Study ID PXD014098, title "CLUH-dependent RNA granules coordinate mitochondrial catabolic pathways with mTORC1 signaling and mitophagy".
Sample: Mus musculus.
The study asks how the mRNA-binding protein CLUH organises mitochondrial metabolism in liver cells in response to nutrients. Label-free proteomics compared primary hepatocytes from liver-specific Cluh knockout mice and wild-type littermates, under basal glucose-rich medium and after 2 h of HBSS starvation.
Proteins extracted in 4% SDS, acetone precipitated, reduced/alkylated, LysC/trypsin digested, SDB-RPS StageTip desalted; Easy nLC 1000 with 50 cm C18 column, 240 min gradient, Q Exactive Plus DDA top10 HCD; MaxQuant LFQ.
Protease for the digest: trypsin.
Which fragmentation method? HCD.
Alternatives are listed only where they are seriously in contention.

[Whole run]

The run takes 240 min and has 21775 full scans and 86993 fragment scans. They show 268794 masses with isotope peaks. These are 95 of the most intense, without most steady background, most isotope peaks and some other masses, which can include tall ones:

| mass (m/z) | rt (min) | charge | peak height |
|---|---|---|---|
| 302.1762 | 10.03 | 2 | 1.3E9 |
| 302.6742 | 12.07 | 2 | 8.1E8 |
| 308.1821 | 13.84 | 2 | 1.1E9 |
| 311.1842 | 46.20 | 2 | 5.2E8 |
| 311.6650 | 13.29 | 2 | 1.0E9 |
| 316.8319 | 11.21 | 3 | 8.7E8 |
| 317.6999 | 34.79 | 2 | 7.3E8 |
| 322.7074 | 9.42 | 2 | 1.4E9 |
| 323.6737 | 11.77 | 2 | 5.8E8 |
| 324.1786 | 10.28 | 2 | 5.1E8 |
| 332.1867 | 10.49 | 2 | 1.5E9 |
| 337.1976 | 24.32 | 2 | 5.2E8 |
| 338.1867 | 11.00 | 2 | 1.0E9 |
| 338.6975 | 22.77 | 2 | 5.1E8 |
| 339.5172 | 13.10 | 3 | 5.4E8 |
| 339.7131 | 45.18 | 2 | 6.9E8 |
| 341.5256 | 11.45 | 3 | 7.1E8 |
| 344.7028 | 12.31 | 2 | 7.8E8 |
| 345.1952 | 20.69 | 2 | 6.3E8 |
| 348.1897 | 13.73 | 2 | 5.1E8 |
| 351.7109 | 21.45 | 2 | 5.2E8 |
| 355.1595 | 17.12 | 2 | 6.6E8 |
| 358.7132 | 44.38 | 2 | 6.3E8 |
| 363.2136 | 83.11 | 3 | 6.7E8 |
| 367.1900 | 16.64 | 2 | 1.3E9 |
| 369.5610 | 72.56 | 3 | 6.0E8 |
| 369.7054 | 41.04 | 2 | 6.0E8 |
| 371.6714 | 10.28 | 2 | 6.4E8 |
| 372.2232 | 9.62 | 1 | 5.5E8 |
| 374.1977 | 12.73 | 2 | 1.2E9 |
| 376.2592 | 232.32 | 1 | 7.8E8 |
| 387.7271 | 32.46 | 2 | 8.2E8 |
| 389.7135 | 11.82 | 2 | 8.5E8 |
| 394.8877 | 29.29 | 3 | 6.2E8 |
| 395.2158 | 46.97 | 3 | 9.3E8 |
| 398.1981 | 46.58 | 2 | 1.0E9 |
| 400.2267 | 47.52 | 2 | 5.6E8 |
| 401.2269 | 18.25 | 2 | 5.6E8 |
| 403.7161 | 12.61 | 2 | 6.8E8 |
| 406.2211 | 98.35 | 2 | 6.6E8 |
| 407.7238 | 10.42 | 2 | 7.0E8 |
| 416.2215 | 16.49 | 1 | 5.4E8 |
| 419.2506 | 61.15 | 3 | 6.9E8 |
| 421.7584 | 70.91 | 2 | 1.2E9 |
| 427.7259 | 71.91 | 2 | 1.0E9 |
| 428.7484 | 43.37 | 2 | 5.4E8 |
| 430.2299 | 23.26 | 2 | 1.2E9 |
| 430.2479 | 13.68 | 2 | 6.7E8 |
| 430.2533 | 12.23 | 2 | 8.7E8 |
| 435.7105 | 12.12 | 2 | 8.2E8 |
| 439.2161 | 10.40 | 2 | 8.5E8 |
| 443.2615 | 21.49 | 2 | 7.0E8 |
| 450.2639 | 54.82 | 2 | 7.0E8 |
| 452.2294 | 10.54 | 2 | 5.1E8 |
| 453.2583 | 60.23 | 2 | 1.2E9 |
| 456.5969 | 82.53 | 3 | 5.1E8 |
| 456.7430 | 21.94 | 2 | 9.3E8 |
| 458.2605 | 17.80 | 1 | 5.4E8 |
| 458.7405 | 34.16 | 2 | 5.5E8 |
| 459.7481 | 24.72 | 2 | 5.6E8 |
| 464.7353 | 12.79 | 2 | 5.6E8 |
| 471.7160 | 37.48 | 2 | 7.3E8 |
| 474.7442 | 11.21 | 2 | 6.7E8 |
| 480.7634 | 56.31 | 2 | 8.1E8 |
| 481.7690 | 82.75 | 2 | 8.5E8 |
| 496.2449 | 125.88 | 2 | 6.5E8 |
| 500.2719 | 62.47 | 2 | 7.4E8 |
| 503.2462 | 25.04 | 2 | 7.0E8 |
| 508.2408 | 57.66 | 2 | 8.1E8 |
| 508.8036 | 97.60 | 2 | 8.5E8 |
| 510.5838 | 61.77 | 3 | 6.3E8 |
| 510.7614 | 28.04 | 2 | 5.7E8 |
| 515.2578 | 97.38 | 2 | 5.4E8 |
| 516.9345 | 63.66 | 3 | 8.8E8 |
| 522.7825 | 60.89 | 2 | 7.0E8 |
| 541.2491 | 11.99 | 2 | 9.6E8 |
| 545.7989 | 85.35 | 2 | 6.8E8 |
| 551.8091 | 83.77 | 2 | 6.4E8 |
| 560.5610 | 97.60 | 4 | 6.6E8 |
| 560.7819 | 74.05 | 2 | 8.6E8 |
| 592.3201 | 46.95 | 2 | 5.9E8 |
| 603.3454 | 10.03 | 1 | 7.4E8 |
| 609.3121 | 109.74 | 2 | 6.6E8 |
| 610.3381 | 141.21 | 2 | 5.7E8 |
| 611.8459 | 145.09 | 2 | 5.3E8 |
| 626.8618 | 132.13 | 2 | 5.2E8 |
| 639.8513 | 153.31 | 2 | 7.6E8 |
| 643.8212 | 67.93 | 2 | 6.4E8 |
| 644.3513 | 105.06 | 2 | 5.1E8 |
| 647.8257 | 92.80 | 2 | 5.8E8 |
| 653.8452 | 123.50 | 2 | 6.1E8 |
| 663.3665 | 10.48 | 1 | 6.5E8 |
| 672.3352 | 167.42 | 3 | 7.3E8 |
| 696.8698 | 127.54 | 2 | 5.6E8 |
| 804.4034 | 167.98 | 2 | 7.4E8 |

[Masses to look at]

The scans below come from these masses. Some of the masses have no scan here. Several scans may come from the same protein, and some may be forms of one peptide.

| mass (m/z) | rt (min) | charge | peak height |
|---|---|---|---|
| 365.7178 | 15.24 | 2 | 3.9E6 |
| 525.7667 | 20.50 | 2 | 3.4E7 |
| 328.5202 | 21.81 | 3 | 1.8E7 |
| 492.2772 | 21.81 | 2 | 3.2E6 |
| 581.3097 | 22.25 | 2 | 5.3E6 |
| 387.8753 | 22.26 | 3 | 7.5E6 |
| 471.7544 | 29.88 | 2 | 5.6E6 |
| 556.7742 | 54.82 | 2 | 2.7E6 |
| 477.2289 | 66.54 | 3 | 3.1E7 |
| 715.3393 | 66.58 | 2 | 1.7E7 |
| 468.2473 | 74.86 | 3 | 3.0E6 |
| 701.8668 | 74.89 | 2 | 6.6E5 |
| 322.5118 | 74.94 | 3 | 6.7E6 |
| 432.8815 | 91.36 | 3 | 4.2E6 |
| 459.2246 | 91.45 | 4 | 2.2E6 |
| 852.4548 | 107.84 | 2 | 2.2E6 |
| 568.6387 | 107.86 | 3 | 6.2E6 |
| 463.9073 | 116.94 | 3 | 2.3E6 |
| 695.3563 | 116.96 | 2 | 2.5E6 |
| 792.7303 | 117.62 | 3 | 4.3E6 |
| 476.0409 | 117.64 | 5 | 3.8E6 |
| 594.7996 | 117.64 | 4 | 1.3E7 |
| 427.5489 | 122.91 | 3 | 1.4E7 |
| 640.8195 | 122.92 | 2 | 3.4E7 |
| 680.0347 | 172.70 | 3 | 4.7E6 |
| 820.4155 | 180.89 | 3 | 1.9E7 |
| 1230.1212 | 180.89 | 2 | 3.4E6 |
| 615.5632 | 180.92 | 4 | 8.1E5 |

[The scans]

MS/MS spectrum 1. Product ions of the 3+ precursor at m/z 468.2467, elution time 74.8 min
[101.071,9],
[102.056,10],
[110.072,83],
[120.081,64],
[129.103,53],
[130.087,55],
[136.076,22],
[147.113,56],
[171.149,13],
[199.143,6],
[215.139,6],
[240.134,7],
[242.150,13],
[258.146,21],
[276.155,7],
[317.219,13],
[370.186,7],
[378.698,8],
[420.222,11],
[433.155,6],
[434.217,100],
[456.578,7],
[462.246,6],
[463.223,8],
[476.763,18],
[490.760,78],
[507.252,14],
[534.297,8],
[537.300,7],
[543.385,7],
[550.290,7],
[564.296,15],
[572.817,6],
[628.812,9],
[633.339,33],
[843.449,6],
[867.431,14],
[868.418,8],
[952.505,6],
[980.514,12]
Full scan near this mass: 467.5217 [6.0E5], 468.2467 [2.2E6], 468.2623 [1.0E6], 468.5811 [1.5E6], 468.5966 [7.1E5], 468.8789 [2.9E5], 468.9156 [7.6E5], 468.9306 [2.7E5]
Proposed sequence: HGGRTMVQLFEK 99%
Fragment ions:
* 101.071 = Imm-Q
* 102.056 = Imm-E
* 110.072 = Imm-H
* 120.081 = Imm-F
* 129.103 = y1-H2O
* 130.087 = y1-NH3
* 147.113 = y1
* 242.150 = internal QL
* 258.146 = y2-H2O
* 276.155 = y2
* 370.186 = b7 2+
* 434.217 = b8 2+
* 462.246 = prec-H2O 3+
* 490.760 = b9 2+
* 564.296 = b10 2+
* 628.812 = b11 2+
* 633.339 = y11 2+
* 867.431 = b8
* 980.514 = b9

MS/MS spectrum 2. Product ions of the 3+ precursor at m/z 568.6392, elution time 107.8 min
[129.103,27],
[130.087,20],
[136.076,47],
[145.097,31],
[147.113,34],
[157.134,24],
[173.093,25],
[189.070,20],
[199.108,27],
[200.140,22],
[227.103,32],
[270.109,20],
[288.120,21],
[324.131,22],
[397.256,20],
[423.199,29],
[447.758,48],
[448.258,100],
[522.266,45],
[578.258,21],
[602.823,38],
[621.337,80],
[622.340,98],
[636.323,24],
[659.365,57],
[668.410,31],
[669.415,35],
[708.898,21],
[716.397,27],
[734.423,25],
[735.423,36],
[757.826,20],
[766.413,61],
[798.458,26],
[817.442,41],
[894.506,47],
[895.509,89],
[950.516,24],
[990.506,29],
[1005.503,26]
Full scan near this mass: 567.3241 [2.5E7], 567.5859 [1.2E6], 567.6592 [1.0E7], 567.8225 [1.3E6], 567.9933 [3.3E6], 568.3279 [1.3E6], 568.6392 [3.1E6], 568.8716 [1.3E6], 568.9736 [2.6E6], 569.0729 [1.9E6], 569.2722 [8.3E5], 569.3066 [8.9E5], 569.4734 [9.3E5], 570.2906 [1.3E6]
Proposed sequence: ATDVLTITTDRC[Carbamidomethyl]PLK 90%
Fragment ions:
* 129.103 = y1-H2O
* 130.087 = y1-NH3
* 145.097 = a2
* 147.113 = y1
* 173.093 = b2
* 270.109 = b3-H2O
* 288.120 = b3
* 602.823 = y10 2+
* 659.365 = y11 2+
* 708.898 = y12 2+
* 766.413 = y13 2+
* 990.506 = y8

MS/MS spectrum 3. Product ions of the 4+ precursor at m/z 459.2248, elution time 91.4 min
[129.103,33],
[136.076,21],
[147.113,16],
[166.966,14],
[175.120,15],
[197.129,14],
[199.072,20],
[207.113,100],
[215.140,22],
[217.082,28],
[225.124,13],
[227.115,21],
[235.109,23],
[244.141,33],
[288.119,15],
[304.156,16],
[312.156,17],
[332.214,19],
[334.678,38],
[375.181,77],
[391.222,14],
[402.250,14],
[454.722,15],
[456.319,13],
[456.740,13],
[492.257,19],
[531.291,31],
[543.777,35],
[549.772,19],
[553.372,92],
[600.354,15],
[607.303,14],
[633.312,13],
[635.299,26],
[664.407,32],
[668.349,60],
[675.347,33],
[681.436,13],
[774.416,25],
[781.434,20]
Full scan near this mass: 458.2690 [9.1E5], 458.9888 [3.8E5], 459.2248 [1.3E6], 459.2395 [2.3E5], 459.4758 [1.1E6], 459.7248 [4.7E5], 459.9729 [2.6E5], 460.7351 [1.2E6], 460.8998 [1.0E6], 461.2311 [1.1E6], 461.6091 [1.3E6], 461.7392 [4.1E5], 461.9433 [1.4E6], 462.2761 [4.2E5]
Proposed sequence: SRMPYTDAMIHEVQR 99%
Fragment ions:
* 136.076 = Imm-Y
* 175.120 = y1
* 199.072 = internal TD-H2O
* 217.082 = internal TD
* 227.115 = b2-NH3
* 244.141 = b2
* 288.119 = internal TDA
* 334.678 = y5 2+
* 375.181 = b3
* 391.222 = y6 2+
* 402.250 = y3
* 454.722 = prec-H2O 4+
* 456.740 = y7 2+
* 492.257 = y8 2+
* 531.291 = y4
* 549.772 = y9 2+
* 607.303 = a5
* 635.299 = b5
* 668.349 = y5
* 781.434 = y6

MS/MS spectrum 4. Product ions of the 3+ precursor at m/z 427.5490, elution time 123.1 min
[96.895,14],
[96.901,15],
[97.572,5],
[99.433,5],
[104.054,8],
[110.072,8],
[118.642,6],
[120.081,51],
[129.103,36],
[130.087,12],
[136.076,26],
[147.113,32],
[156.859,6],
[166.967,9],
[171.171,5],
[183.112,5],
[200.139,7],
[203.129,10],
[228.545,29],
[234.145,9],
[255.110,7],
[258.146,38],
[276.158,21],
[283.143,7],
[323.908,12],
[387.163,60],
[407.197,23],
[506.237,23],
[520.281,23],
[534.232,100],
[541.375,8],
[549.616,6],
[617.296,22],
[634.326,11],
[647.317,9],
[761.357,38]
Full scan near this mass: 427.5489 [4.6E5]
Proposed sequence: DRDFLNLMEK 99%
Fragment ions:
* 104.054 = Imm-M
* 120.081 = Imm-F
* 129.103 = y1-H2O
* 130.087 = y1-NH3
* 147.113 = y1
* 255.110 = b2-NH3
* 258.146 = y2-H2O
* 276.158 = y2
* 387.163 = b3
* 407.197 = y3
* 506.237 = a4
* 520.281 = y4
* 534.232 = b4
* 617.296 = y5-NH3
* 634.326 = y5
* 647.317 = b5
* 761.357 = b6

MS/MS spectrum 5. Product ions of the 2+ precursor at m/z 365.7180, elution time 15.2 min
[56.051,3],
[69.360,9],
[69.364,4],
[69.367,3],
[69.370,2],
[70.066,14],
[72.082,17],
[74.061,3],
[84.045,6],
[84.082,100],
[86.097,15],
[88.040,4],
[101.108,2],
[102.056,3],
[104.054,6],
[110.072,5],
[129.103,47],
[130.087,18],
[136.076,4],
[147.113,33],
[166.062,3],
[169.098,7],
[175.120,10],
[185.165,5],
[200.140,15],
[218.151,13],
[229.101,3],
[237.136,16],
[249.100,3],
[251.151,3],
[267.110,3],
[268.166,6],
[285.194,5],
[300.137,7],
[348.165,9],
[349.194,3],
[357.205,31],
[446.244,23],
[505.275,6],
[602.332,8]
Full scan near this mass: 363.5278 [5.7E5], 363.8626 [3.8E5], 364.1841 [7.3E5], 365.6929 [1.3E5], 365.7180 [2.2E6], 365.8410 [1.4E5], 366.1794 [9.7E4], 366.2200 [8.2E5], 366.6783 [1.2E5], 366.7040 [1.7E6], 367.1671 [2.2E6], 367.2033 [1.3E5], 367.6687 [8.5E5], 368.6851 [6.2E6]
Proposed sequence: KGVPMAK 99%
Fragment ions:
* 70.066 = Imm-P
* 72.082 = Imm-V
* 84.082 = Imm-K-NH3
* 101.108 = a1
* 104.054 = Imm-M
* 129.103 = y1-H2O
* 130.087 = y1-NH3
* 147.113 = y1
* 169.098 = b2-NH3
* 200.140 = y2-H2O
* 218.151 = y2
* 268.166 = b3-NH3
* 285.194 = b3
* 300.137 = internal PMA
* 349.194 = y3
* 357.205 = prec-NH3 2+
* 446.244 = y4
* 602.332 = y6

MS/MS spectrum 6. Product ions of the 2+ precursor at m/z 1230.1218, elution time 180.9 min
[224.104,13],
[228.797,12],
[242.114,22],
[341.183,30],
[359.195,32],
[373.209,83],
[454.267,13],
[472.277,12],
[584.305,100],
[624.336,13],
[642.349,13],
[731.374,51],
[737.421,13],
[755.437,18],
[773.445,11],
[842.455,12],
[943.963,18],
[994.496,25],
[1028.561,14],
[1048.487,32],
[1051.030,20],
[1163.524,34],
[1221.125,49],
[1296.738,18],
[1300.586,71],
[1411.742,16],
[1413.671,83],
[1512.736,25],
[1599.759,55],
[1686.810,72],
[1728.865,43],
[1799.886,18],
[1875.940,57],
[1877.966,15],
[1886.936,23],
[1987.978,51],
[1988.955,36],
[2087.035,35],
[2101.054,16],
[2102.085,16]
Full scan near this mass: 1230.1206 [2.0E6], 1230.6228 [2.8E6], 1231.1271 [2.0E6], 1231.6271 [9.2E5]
Proposed sequence: GTTVITSLSSVLHDSTEFPNPEK 99%
Fragment ions:
* 242.114 = b3-H2O
* 341.183 = b4-H2O
* 359.195 = b4
* 373.209 = y3
* 454.267 = b5-H2O
* 472.277 = b5
* 584.305 = y5
* 642.349 = b7-H2O
* 731.374 = y6
* 755.437 = b8-H2O
* 773.445 = b8
* 842.455 = b9-H2O
* 943.963 = y17 2+
* 994.496 = y18 2+
* 1028.561 = b11-H2O
* 1048.487 = y9
* 1051.030 = y19 2+
* 1163.524 = y10
* 1221.125 = prec-H2O 2+
* 1296.738 = b13
* 1300.586 = y11
* 1411.742 = b14
* 1413.671 = y12
* 1512.736 = y13
* 1599.759 = y14
* 1686.810 = y15
* 1728.865 = b17
* 1799.886 = y16
* 1875.940 = b18
* 1886.936 = y17
* 1987.978 = y18
* 2087.035 = b20
* 2101.054 = y19

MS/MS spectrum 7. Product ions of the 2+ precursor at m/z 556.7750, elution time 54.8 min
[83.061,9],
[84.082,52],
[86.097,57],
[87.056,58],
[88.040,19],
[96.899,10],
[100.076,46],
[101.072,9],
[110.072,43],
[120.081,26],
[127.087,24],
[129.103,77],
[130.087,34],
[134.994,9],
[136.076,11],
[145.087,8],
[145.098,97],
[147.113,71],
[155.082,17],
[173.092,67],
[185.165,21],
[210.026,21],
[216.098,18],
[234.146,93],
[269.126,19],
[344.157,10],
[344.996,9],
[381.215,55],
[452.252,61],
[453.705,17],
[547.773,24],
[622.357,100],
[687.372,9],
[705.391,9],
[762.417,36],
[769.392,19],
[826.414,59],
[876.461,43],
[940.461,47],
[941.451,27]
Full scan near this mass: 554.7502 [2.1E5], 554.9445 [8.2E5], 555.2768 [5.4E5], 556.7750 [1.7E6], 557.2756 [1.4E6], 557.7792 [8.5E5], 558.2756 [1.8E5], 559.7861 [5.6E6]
Proposed sequence: ATNGM[Oxidation]GLAFSK 99%
Fragment ions:
* 84.082 = Imm-K-NH3
* 86.097 = Imm-L/I
* 87.056 = Imm-N
* 120.081 = Imm-F
* 129.103 = y1-H2O
* 130.087 = y1-NH3
* 145.098 = a2
* 147.113 = y1
* 155.082 = b2-H2O
* 173.092 = b2
* 216.098 = internal TN
* 234.146 = y2
* 269.126 = b3-H2O
* 344.157 = b4
* 381.215 = y3
* 452.252 = y4
* 547.773 = prec-H2O 2+
* 622.357 = y6
* 705.391 = y7-CH4SO
* 762.417 = y8-CH4SO
* 769.392 = y7
* 826.414 = y8
* 876.461 = y9-CH4SO
* 940.461 = y9

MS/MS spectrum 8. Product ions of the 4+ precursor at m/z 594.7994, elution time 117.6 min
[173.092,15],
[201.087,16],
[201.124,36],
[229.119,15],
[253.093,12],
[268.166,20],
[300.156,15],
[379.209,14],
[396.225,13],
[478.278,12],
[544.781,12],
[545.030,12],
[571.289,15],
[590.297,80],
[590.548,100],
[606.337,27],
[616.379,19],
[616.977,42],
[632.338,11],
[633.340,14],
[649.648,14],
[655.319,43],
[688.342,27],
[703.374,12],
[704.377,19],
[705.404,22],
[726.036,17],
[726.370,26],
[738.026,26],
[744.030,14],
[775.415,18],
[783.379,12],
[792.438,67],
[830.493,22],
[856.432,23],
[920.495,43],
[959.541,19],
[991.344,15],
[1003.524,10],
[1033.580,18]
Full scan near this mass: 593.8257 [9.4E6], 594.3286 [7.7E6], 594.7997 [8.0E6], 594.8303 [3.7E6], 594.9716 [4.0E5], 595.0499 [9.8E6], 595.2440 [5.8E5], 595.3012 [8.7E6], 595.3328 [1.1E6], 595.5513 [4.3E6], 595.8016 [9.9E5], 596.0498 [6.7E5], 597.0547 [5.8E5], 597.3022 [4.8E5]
Proposed sequence: EALVDHGEEFAGRGRFPVFDK 90%
Fragment ions:
* 173.092 = a2
* 201.087 = b2
* 253.093 = internal DH
* 544.781 = y19 4+
* 545.030 = y19 4+ 13C
* 571.289 = y15 3+
* 590.297 = prec-H2O 4+
* 590.548 = prec-NH3 4+
* 616.977 = y16 3+
* 655.319 = y17 3+
* 688.342 = y18 3+
* 726.036 = y19 3+
* 726.370 = y19 3+ 13C
* 744.030 = b20 3+
* 856.432 = y15 2+
Probably mixed in: GPLQSVQVFGR (2+), giving b3 268.166, y3 379.209, b4 396.225, y4 478.278, y5 606.337, y6 705.404, y7 792.438, y8 920.495, y9 1033.580

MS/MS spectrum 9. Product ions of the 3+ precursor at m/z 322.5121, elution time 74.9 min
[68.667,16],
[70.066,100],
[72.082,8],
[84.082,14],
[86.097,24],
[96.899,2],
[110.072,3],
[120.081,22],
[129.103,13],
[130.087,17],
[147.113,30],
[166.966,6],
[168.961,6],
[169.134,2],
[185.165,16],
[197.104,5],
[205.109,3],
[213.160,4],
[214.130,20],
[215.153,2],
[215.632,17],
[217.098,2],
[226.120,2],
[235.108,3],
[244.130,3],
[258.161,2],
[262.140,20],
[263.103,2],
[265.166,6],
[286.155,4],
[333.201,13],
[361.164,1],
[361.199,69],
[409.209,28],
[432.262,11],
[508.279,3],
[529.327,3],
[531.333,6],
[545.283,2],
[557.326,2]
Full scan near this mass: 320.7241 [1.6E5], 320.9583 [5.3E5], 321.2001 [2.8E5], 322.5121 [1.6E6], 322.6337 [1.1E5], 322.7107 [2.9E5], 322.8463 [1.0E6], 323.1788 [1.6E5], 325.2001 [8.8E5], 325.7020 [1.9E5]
Proposed sequence: GRFPVFDK 99%
Fragment ions:
* 70.066 = Imm-P
* 72.082 = Imm-V
* 84.082 = Imm-K-NH3
* 120.081 = Imm-F
* 129.103 = y1-H2O
* 130.087 = y1-NH3
* 147.113 = y1
* 197.104 = b2-NH3
* 205.109 = y3 2+
* 214.130 = b2
* 235.108 = internal FD-CO
* 244.130 = y2-H2O
* 262.140 = y2
* 263.103 = internal FD
* 333.201 = a3
* 361.199 = b3
* 409.209 = y3
* 508.279 = y4
* 529.327 = a5
* 557.326 = b5

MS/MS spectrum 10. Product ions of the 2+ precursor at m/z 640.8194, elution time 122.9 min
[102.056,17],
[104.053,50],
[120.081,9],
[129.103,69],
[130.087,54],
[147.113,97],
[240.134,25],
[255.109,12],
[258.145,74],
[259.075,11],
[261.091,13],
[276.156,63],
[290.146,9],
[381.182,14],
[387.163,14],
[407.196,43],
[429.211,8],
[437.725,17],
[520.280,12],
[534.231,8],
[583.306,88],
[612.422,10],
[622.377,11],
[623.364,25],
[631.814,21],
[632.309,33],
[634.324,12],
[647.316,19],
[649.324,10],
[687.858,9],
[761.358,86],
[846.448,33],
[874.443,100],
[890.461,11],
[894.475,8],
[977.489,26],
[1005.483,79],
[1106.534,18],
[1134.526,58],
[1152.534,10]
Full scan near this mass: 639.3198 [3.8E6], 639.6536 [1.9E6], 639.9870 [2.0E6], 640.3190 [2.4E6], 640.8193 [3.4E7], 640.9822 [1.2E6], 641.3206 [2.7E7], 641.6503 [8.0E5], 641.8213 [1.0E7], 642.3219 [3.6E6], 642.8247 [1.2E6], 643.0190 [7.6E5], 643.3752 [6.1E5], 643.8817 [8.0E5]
The same neutral mass as scan 4, in a different charge state and at about the same time. Recurring here: scan 4's b4, b5, b6, y1, y2, y3, y4 and y5.
Proposed sequence: DRDFLNLMEK 99%
Fragment ions:
* 102.056 = Imm-E
* 104.053 = Imm-M
* 120.081 = Imm-F
* 129.103 = y1-H2O
* 130.087 = y1-NH3
* 147.113 = y1
* 255.109 = b2-NH3
* 258.145 = y2-H2O
* 261.091 = internal ME
* 276.156 = y2
* 381.182 = b6 2+
* 387.163 = b3
* 407.196 = y3
* 429.211 = b7-NH3 2+
* 437.725 = b7 2+
* 520.280 = y4
* 534.231 = b4
* 583.306 = y9 2+
* 631.814 = prec-H2O 2+
* 632.309 = prec-NH3 2+
* 634.324 = y5
* 647.316 = b5
* 761.358 = b6
* 846.448 = a7
* 874.443 = b7
* 894.475 = y7
* 977.489 = a8
* 1005.483 = b8
* 1106.534 = a9
* 1134.526 = b9

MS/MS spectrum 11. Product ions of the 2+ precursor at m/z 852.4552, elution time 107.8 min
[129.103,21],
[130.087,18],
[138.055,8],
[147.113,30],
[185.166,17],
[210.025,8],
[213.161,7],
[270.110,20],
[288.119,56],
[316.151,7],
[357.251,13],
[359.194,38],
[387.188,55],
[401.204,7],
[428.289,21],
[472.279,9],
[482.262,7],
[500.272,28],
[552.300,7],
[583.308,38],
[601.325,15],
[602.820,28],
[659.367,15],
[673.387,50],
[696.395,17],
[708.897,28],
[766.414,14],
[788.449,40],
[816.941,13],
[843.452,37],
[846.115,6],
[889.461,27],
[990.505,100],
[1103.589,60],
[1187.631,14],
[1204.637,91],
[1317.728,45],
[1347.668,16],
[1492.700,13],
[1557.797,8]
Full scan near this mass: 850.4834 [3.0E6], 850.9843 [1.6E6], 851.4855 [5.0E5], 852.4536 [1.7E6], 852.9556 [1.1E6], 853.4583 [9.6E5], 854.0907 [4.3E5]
Same neutral mass as scan 2, at another charge and at about the same time. Shared peaks include scan 2's b3, y1, y8, y10 2+, y11 2+, y12 2+ and y13 2+.
Proposed sequence: ATDVLTITTDRC[Carbamidomethyl]PLK 99%
Fragment ions:
* 129.103 = y1-H2O
* 130.087 = y1-NH3
* 147.113 = y1
* 185.166 = internal VL-CO
* 213.161 = internal VL
* 270.110 = b3-H2O
* 288.119 = b3
* 316.151 = internal TDV
* 357.251 = y3
* 359.194 = a4
* 387.188 = b4
* 472.279 = a5
* 482.262 = b5-H2O
* 500.272 = b5
* 552.300 = y9 2+
* 583.308 = b6-H2O
* 601.325 = b6
* 602.820 = y10 2+
* 659.367 = y11 2+
* 673.387 = y5
* 696.395 = b7-H2O
* 708.897 = y12 2+
* 766.414 = y13 2+
* 816.941 = y14 2+
* 843.452 = prec-H2O 2+
* 889.461 = y7
* 990.505 = y8
* 1103.589 = y9
* 1187.631 = b11
* 1204.637 = y10
* 1317.728 = y11
* 1347.668 = b12
* 1557.797 = b14

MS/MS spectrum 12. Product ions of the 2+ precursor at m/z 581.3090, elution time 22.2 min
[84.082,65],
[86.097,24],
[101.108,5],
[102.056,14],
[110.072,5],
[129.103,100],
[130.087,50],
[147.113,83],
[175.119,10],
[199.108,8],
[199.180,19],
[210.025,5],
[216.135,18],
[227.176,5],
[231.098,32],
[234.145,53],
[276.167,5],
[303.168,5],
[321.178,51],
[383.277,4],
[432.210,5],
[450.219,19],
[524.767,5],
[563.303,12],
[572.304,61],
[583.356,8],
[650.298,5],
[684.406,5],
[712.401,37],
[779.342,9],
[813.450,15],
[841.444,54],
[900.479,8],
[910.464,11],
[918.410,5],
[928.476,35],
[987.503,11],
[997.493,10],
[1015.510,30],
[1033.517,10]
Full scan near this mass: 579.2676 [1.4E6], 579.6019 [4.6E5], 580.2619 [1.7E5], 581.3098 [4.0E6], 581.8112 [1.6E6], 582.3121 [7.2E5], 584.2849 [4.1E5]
Proposed sequence: LLREAEESSK 99%
Fragment ions:
* 84.082 = Imm-K-NH3
* 86.097 = Imm-L/I
* 101.108 = Imm-K
* 102.056 = Imm-E
* 129.103 = y1-H2O
* 130.087 = y1-NH3
* 147.113 = y1
* 199.180 = a2
* 216.135 = y2-H2O
* 227.176 = b2
* 234.145 = y2
* 303.168 = y3-H2O
* 321.178 = y3
* 383.277 = b3
* 432.210 = y4-H2O
* 450.219 = y4
* 524.767 = y9 2+
* 572.304 = prec-H2O 2+
* 583.356 = b5
* 650.298 = y6
* 684.406 = a6
* 712.401 = b6
* 779.342 = y7
* 813.450 = a7
* 841.444 = b7
* 900.479 = a8
* 910.464 = b8-H2O
* 918.410 = y8-NH3
* 928.476 = b8
* 997.493 = b9-H2O
* 1015.510 = b9

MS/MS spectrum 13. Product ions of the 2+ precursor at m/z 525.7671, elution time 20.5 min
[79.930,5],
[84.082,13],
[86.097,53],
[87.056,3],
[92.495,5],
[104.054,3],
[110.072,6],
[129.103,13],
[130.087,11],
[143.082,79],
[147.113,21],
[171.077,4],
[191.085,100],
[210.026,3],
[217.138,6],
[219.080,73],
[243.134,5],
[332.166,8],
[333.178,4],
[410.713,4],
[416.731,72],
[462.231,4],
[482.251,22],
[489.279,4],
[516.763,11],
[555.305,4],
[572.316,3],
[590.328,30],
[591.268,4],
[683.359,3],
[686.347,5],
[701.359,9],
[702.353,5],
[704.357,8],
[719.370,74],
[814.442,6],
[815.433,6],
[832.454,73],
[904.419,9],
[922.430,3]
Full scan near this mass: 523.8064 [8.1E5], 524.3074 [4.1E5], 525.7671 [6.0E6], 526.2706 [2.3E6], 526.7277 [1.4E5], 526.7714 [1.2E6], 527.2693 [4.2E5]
Proposed sequence: SMIETRGEK 99%
Fragment ions:
* 84.082 = Imm-K-NH3
* 86.097 = Imm-L/I
* 104.054 = Imm-M
* 129.103 = y1-H2O
* 130.087 = y1-NH3
* 147.113 = y1
* 191.085 = a2
* 219.080 = b2
* 243.134 = internal IE
* 332.166 = b3
* 333.178 = y3
* 416.731 = y7 2+
* 482.251 = y8 2+
* 489.279 = y4
* 516.763 = prec-H2O 2+
* 572.316 = y5-H2O
* 590.328 = y5
* 701.359 = y6-H2O
* 719.370 = y6
* 814.442 = y7-H2O
* 815.433 = y7-NH3
* 832.454 = y7
* 904.419 = b8

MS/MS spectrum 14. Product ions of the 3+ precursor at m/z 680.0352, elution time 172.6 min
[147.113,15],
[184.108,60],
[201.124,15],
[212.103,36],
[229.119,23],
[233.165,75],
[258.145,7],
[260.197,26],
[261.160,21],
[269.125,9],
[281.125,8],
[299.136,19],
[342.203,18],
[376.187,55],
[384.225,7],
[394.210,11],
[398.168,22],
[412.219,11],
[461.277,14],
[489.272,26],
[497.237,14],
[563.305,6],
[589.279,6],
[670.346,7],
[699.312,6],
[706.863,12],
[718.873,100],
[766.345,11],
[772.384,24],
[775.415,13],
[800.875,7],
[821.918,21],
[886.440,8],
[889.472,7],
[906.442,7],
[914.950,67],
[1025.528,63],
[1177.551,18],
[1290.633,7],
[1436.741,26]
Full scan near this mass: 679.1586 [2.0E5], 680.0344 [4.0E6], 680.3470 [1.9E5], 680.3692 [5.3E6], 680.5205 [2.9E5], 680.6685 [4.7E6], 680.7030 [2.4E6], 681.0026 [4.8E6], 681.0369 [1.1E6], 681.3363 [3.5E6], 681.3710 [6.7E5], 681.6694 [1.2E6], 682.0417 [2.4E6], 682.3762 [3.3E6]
Proposed sequence: FIDLIPNSLPHEVTSDIK 99%
Fragment ions:
* 147.113 = y1
* 184.108 = internal PN-CO
* 201.124 = internal SL
* 212.103 = internal PN
* 229.119 = internal ID
* 233.165 = a2
* 260.197 = y2
* 261.160 = b2
* 281.125 = internal PNS-H2O
* 299.136 = internal PNS
* 342.203 = internal IDL
* 376.187 = b3
* 412.219 = internal IPNS
* 461.277 = a4
* 489.272 = b4
* 563.305 = y5
* 670.346 = y12 2+
* 718.873 = y13 2+
* 775.415 = y14 2+
* 889.472 = y16 2+
* 1025.528 = y9
* 1436.741 = y13

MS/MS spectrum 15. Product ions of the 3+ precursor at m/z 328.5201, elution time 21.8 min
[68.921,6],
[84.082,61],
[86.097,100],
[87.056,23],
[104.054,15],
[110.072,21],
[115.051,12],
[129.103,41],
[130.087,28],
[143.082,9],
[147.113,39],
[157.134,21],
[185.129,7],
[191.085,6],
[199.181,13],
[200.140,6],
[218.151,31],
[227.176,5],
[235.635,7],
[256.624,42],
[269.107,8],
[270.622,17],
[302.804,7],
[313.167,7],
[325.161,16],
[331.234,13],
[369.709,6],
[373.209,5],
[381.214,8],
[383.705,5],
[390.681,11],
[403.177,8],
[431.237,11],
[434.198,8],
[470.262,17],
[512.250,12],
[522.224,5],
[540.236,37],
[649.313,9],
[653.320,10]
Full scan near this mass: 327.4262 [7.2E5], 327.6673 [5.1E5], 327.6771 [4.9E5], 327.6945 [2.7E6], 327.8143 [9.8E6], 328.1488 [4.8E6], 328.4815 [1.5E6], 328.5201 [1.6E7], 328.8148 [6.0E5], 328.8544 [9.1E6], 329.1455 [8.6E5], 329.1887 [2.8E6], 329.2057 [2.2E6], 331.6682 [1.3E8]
Proposed sequence: MRDHLIAK 99%
Fragment ions:
* 84.082 = Imm-K-NH3
* 86.097 = Imm-L/I
* 104.054 = Imm-M
* 110.072 = Imm-H
* 129.103 = y1-H2O
* 130.087 = y1-NH3
* 147.113 = y1
* 157.134 = internal IA-CO
* 185.129 = internal IA
* 199.181 = internal LI-CO
* 200.140 = y2-H2O
* 218.151 = y2
* 227.176 = internal LI
* 270.622 = b4 2+
* 331.234 = y3
* 383.705 = b6 2+
* 403.177 = b3
* 522.224 = b4-H2O
* 540.236 = b4
* 653.320 = b5

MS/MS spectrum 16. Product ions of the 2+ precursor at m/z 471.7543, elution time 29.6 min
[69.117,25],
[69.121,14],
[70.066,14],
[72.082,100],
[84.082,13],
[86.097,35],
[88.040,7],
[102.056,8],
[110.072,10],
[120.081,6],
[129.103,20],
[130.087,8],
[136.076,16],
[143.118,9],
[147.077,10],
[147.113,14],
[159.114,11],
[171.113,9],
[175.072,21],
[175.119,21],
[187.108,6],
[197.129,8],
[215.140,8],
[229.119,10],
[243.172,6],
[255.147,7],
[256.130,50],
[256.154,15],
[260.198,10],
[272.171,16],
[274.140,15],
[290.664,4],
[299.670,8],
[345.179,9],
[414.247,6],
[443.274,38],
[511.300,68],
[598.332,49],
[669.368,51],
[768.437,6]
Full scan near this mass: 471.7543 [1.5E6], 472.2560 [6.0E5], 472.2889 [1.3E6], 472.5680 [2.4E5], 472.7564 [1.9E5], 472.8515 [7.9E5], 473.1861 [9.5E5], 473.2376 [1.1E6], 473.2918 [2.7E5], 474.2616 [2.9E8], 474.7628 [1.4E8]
Proposed sequence: SSVASPAAPR 99%
Fragment ions:
* 70.066 = Imm-P
* 72.082 = Imm-V
* 143.118 = internal VA-CO
* 147.077 = a2
* 159.114 = internal SV-CO
* 171.113 = internal VA
* 175.072 = b2
* 175.119 = y1
* 187.108 = internal SV
* 255.147 = y2-NH3
* 256.130 = b3-H2O
* 256.154 = y5 2+
* 272.171 = y2
* 274.140 = b3
* 290.664 = y6-H2O 2+
* 299.670 = y6 2+
* 345.179 = b4
* 414.247 = y4
* 511.300 = y5
* 598.332 = y6
* 669.368 = y7
* 768.437 = y8

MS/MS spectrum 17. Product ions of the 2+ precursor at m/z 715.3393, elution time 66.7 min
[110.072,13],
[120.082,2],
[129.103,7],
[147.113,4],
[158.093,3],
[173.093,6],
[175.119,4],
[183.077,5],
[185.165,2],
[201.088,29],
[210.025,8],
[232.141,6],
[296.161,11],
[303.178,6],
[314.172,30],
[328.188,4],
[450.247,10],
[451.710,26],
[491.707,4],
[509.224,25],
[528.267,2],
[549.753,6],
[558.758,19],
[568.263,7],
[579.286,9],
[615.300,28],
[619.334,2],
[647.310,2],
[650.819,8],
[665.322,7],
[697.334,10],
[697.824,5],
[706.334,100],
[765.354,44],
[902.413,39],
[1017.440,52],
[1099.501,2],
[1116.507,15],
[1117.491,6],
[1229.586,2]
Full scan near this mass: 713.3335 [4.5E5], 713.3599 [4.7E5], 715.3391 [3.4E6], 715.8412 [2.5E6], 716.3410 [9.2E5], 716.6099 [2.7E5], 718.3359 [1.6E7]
Proposed sequence: EALVDHGEEFAGR 99%
Fragment ions:
* 110.072 = Imm-H
* 120.082 = Imm-F
* 158.093 = y1-NH3
* 173.093 = a2
* 175.119 = y1
* 183.077 = b2-H2O
* 201.088 = b2
* 232.141 = y2
* 296.161 = b3-H2O
* 303.178 = y3
* 314.172 = b3
* 328.188 = internal LVD
* 450.247 = y4
* 451.710 = y8 2+
* 509.224 = y9 2+
* 528.267 = b5
* 549.753 = y10-H2O 2+
* 558.758 = y10 2+
* 579.286 = y5
* 615.300 = y11 2+
* 647.310 = b6-H2O
* 650.819 = y12 2+
* 665.322 = b6
* 706.334 = prec-H2O 2+
* 765.354 = y7
* 902.413 = y8
* 1017.440 = y9
* 1116.507 = y10
* 1229.586 = y11

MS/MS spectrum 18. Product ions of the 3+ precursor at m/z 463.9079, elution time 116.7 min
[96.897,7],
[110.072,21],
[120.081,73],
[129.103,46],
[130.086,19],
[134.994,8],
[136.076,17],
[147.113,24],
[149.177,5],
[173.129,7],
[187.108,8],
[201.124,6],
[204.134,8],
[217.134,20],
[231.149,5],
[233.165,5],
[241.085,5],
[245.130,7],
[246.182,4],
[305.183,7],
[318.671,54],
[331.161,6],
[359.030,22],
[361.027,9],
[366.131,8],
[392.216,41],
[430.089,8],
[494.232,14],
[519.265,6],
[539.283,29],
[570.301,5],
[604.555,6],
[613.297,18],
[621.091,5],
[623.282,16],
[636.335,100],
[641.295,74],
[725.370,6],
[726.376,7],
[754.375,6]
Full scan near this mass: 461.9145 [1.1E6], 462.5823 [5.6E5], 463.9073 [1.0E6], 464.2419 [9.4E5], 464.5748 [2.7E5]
Proposed sequence: KSDYFIPFSTGK 99%
Fragment ions:
* 120.081 = Imm-F
* 129.103 = y1-H2O
* 130.086 = y1-NH3
* 136.076 = Imm-Y
* 147.113 = y1
* 187.108 = y2-NH3
* 204.134 = y2
* 217.134 = internal PF-CO
* 245.130 = internal PF
* 305.183 = y3
* 318.671 = y6 2+
* 331.161 = b3
* 366.131 = internal SDY
* 392.216 = y4
* 494.232 = b4
* 539.283 = y5
* 613.297 = b11-H2O 2+
* 623.282 = b5-H2O
* 636.335 = y6
* 641.295 = b5
* 754.375 = b6

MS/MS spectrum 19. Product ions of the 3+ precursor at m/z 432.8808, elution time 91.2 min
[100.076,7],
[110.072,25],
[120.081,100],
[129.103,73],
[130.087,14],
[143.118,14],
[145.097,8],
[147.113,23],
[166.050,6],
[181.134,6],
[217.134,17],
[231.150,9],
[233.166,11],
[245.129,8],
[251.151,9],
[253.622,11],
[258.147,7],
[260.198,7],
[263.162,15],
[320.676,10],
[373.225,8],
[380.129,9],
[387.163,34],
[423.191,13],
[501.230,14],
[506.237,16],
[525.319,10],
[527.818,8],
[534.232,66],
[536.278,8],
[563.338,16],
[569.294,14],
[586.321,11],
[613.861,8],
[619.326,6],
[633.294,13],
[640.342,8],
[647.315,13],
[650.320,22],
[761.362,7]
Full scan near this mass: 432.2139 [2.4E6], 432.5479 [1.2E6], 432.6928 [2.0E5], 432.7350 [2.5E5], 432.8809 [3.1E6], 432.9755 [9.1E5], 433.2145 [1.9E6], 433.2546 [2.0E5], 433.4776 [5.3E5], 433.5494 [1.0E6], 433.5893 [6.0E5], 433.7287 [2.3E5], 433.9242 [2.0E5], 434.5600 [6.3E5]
Compared with scan 4, the neutral mass is about 16.00 Da heavier. Shared peaks include scan 4's b3, b4, b5, b6 and y1. Moved by the same mass: scan 4's y3 to 423.191, y4 to 536.278, y5 to 650.320.
Proposed sequence: DRDFLNLM[Oxidation]EK 99%
Fragment ions:
* 120.081 = Imm-F
* 129.103 = y1-H2O
* 130.087 = y1-NH3
* 147.113 = y1
* 258.147 = y2-H2O
* 387.163 = b3
* 423.191 = y3
* 506.237 = a4
* 534.232 = b4
* 536.278 = y4
* 586.321 = y5-CH4SO
* 633.294 = y5-NH3
* 647.315 = b5
* 650.320 = y5
* 761.362 = b6

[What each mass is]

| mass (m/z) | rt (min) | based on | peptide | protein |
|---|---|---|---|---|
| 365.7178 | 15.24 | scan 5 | KGVPMAK | Mrps35 |
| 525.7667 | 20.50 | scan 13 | SMIETRGEK | Srpra |
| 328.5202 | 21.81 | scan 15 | MRDHLIAK | Srpra |
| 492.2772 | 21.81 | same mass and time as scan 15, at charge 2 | MRDHLIAK | Srpra |
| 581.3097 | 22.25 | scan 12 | LLREAEESSK | Srpra |
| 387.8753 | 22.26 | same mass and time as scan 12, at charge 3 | LLREAEESSK | Srpra |
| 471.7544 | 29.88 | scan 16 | SSVASPAAPR | Mrps35 |
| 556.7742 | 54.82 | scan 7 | ATNGM[Oxidation]GLAFSK | Cyp2c37 |
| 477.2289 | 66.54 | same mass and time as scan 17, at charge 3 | EALVDHGEEFAGR | Cyp2c37 (or a close relative) |
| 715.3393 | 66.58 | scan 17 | EALVDHGEEFAGR | Cyp2c37 (or a close relative) |
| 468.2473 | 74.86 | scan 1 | HGGRTMVQLFEK | Srpra |
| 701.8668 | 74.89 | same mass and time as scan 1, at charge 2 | HGGRTMVQLFEK | Srpra |
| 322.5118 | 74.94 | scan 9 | GRFPVFDK | Cyp2c37 |
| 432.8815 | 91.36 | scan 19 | DRDFLNLM[Oxidation]EK | Cyp2c37 (or a close relative) |
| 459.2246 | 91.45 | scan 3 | SRMPYTDAMIHEVQR | Cyp2c37 (or a close relative) |
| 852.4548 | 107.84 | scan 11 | ATDVLTITTDRC[Carbamidomethyl]PLK | Mrps35 |
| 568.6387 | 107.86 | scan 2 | ATDVLTITTDRC[Carbamidomethyl]PLK | Mrps35 |
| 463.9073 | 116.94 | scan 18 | KSDYFIPFSTGK | Cyp2c37 |
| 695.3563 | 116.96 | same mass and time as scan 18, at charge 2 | KSDYFIPFSTGK | Cyp2c37 |
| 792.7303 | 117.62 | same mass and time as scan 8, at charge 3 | EALVDHGEEFAGRGRFPVFDK | Cyp2c37 |
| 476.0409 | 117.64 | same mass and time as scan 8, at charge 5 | EALVDHGEEFAGRGRFPVFDK | Cyp2c37 |
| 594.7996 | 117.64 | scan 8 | EALVDHGEEFAGRGRFPVFDK | Cyp2c37 |
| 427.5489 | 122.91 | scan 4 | DRDFLNLMEK | Cyp2c37 (or a close relative) |
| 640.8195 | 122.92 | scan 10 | DRDFLNLMEK | Cyp2c37 (or a close relative) |
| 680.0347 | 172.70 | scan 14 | FIDLIPNSLPHEVTSDIK | Cyp2c37 |
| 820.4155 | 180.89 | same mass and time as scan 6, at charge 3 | GTTVITSLSSVLHDSTEFPNPEK | Cyp2c37 |
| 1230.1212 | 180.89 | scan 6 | GTTVITSLSSVLHDSTEFPNPEK | Cyp2c37 |
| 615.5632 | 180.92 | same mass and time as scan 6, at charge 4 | GTTVITSLSSVLHDSTEFPNPEK | Cyp2c37 |

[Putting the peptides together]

- Scans 1, 12, 13 and 15: 4 peptides of Signal recognition particle receptor subunit alpha (Srpra, Q9DBG7). These scans cover residues 120-129, 151-159, 343-350 and 479-490 of its 636 residues.
- Scans 2, 5, 11 and 16: 3 peptides of Small ribosomal subunit protein mS35 (Mrps35, Q8BJZ4). These scans cover residues 23-32, 90-96 and 198-212 of its 320 residues.
- Scans 3, 4, 6, 7, 8, 9, 10, 14, 17, 18 and 19: 9 peptides of Cytochrome P450 2C37 (Cyp2c37, P56654). These scans cover residues 85-116, 191-200, 343-375, 384-406 and 421-432 of its 490 residues. 3 of the peptides could also come from a close relative.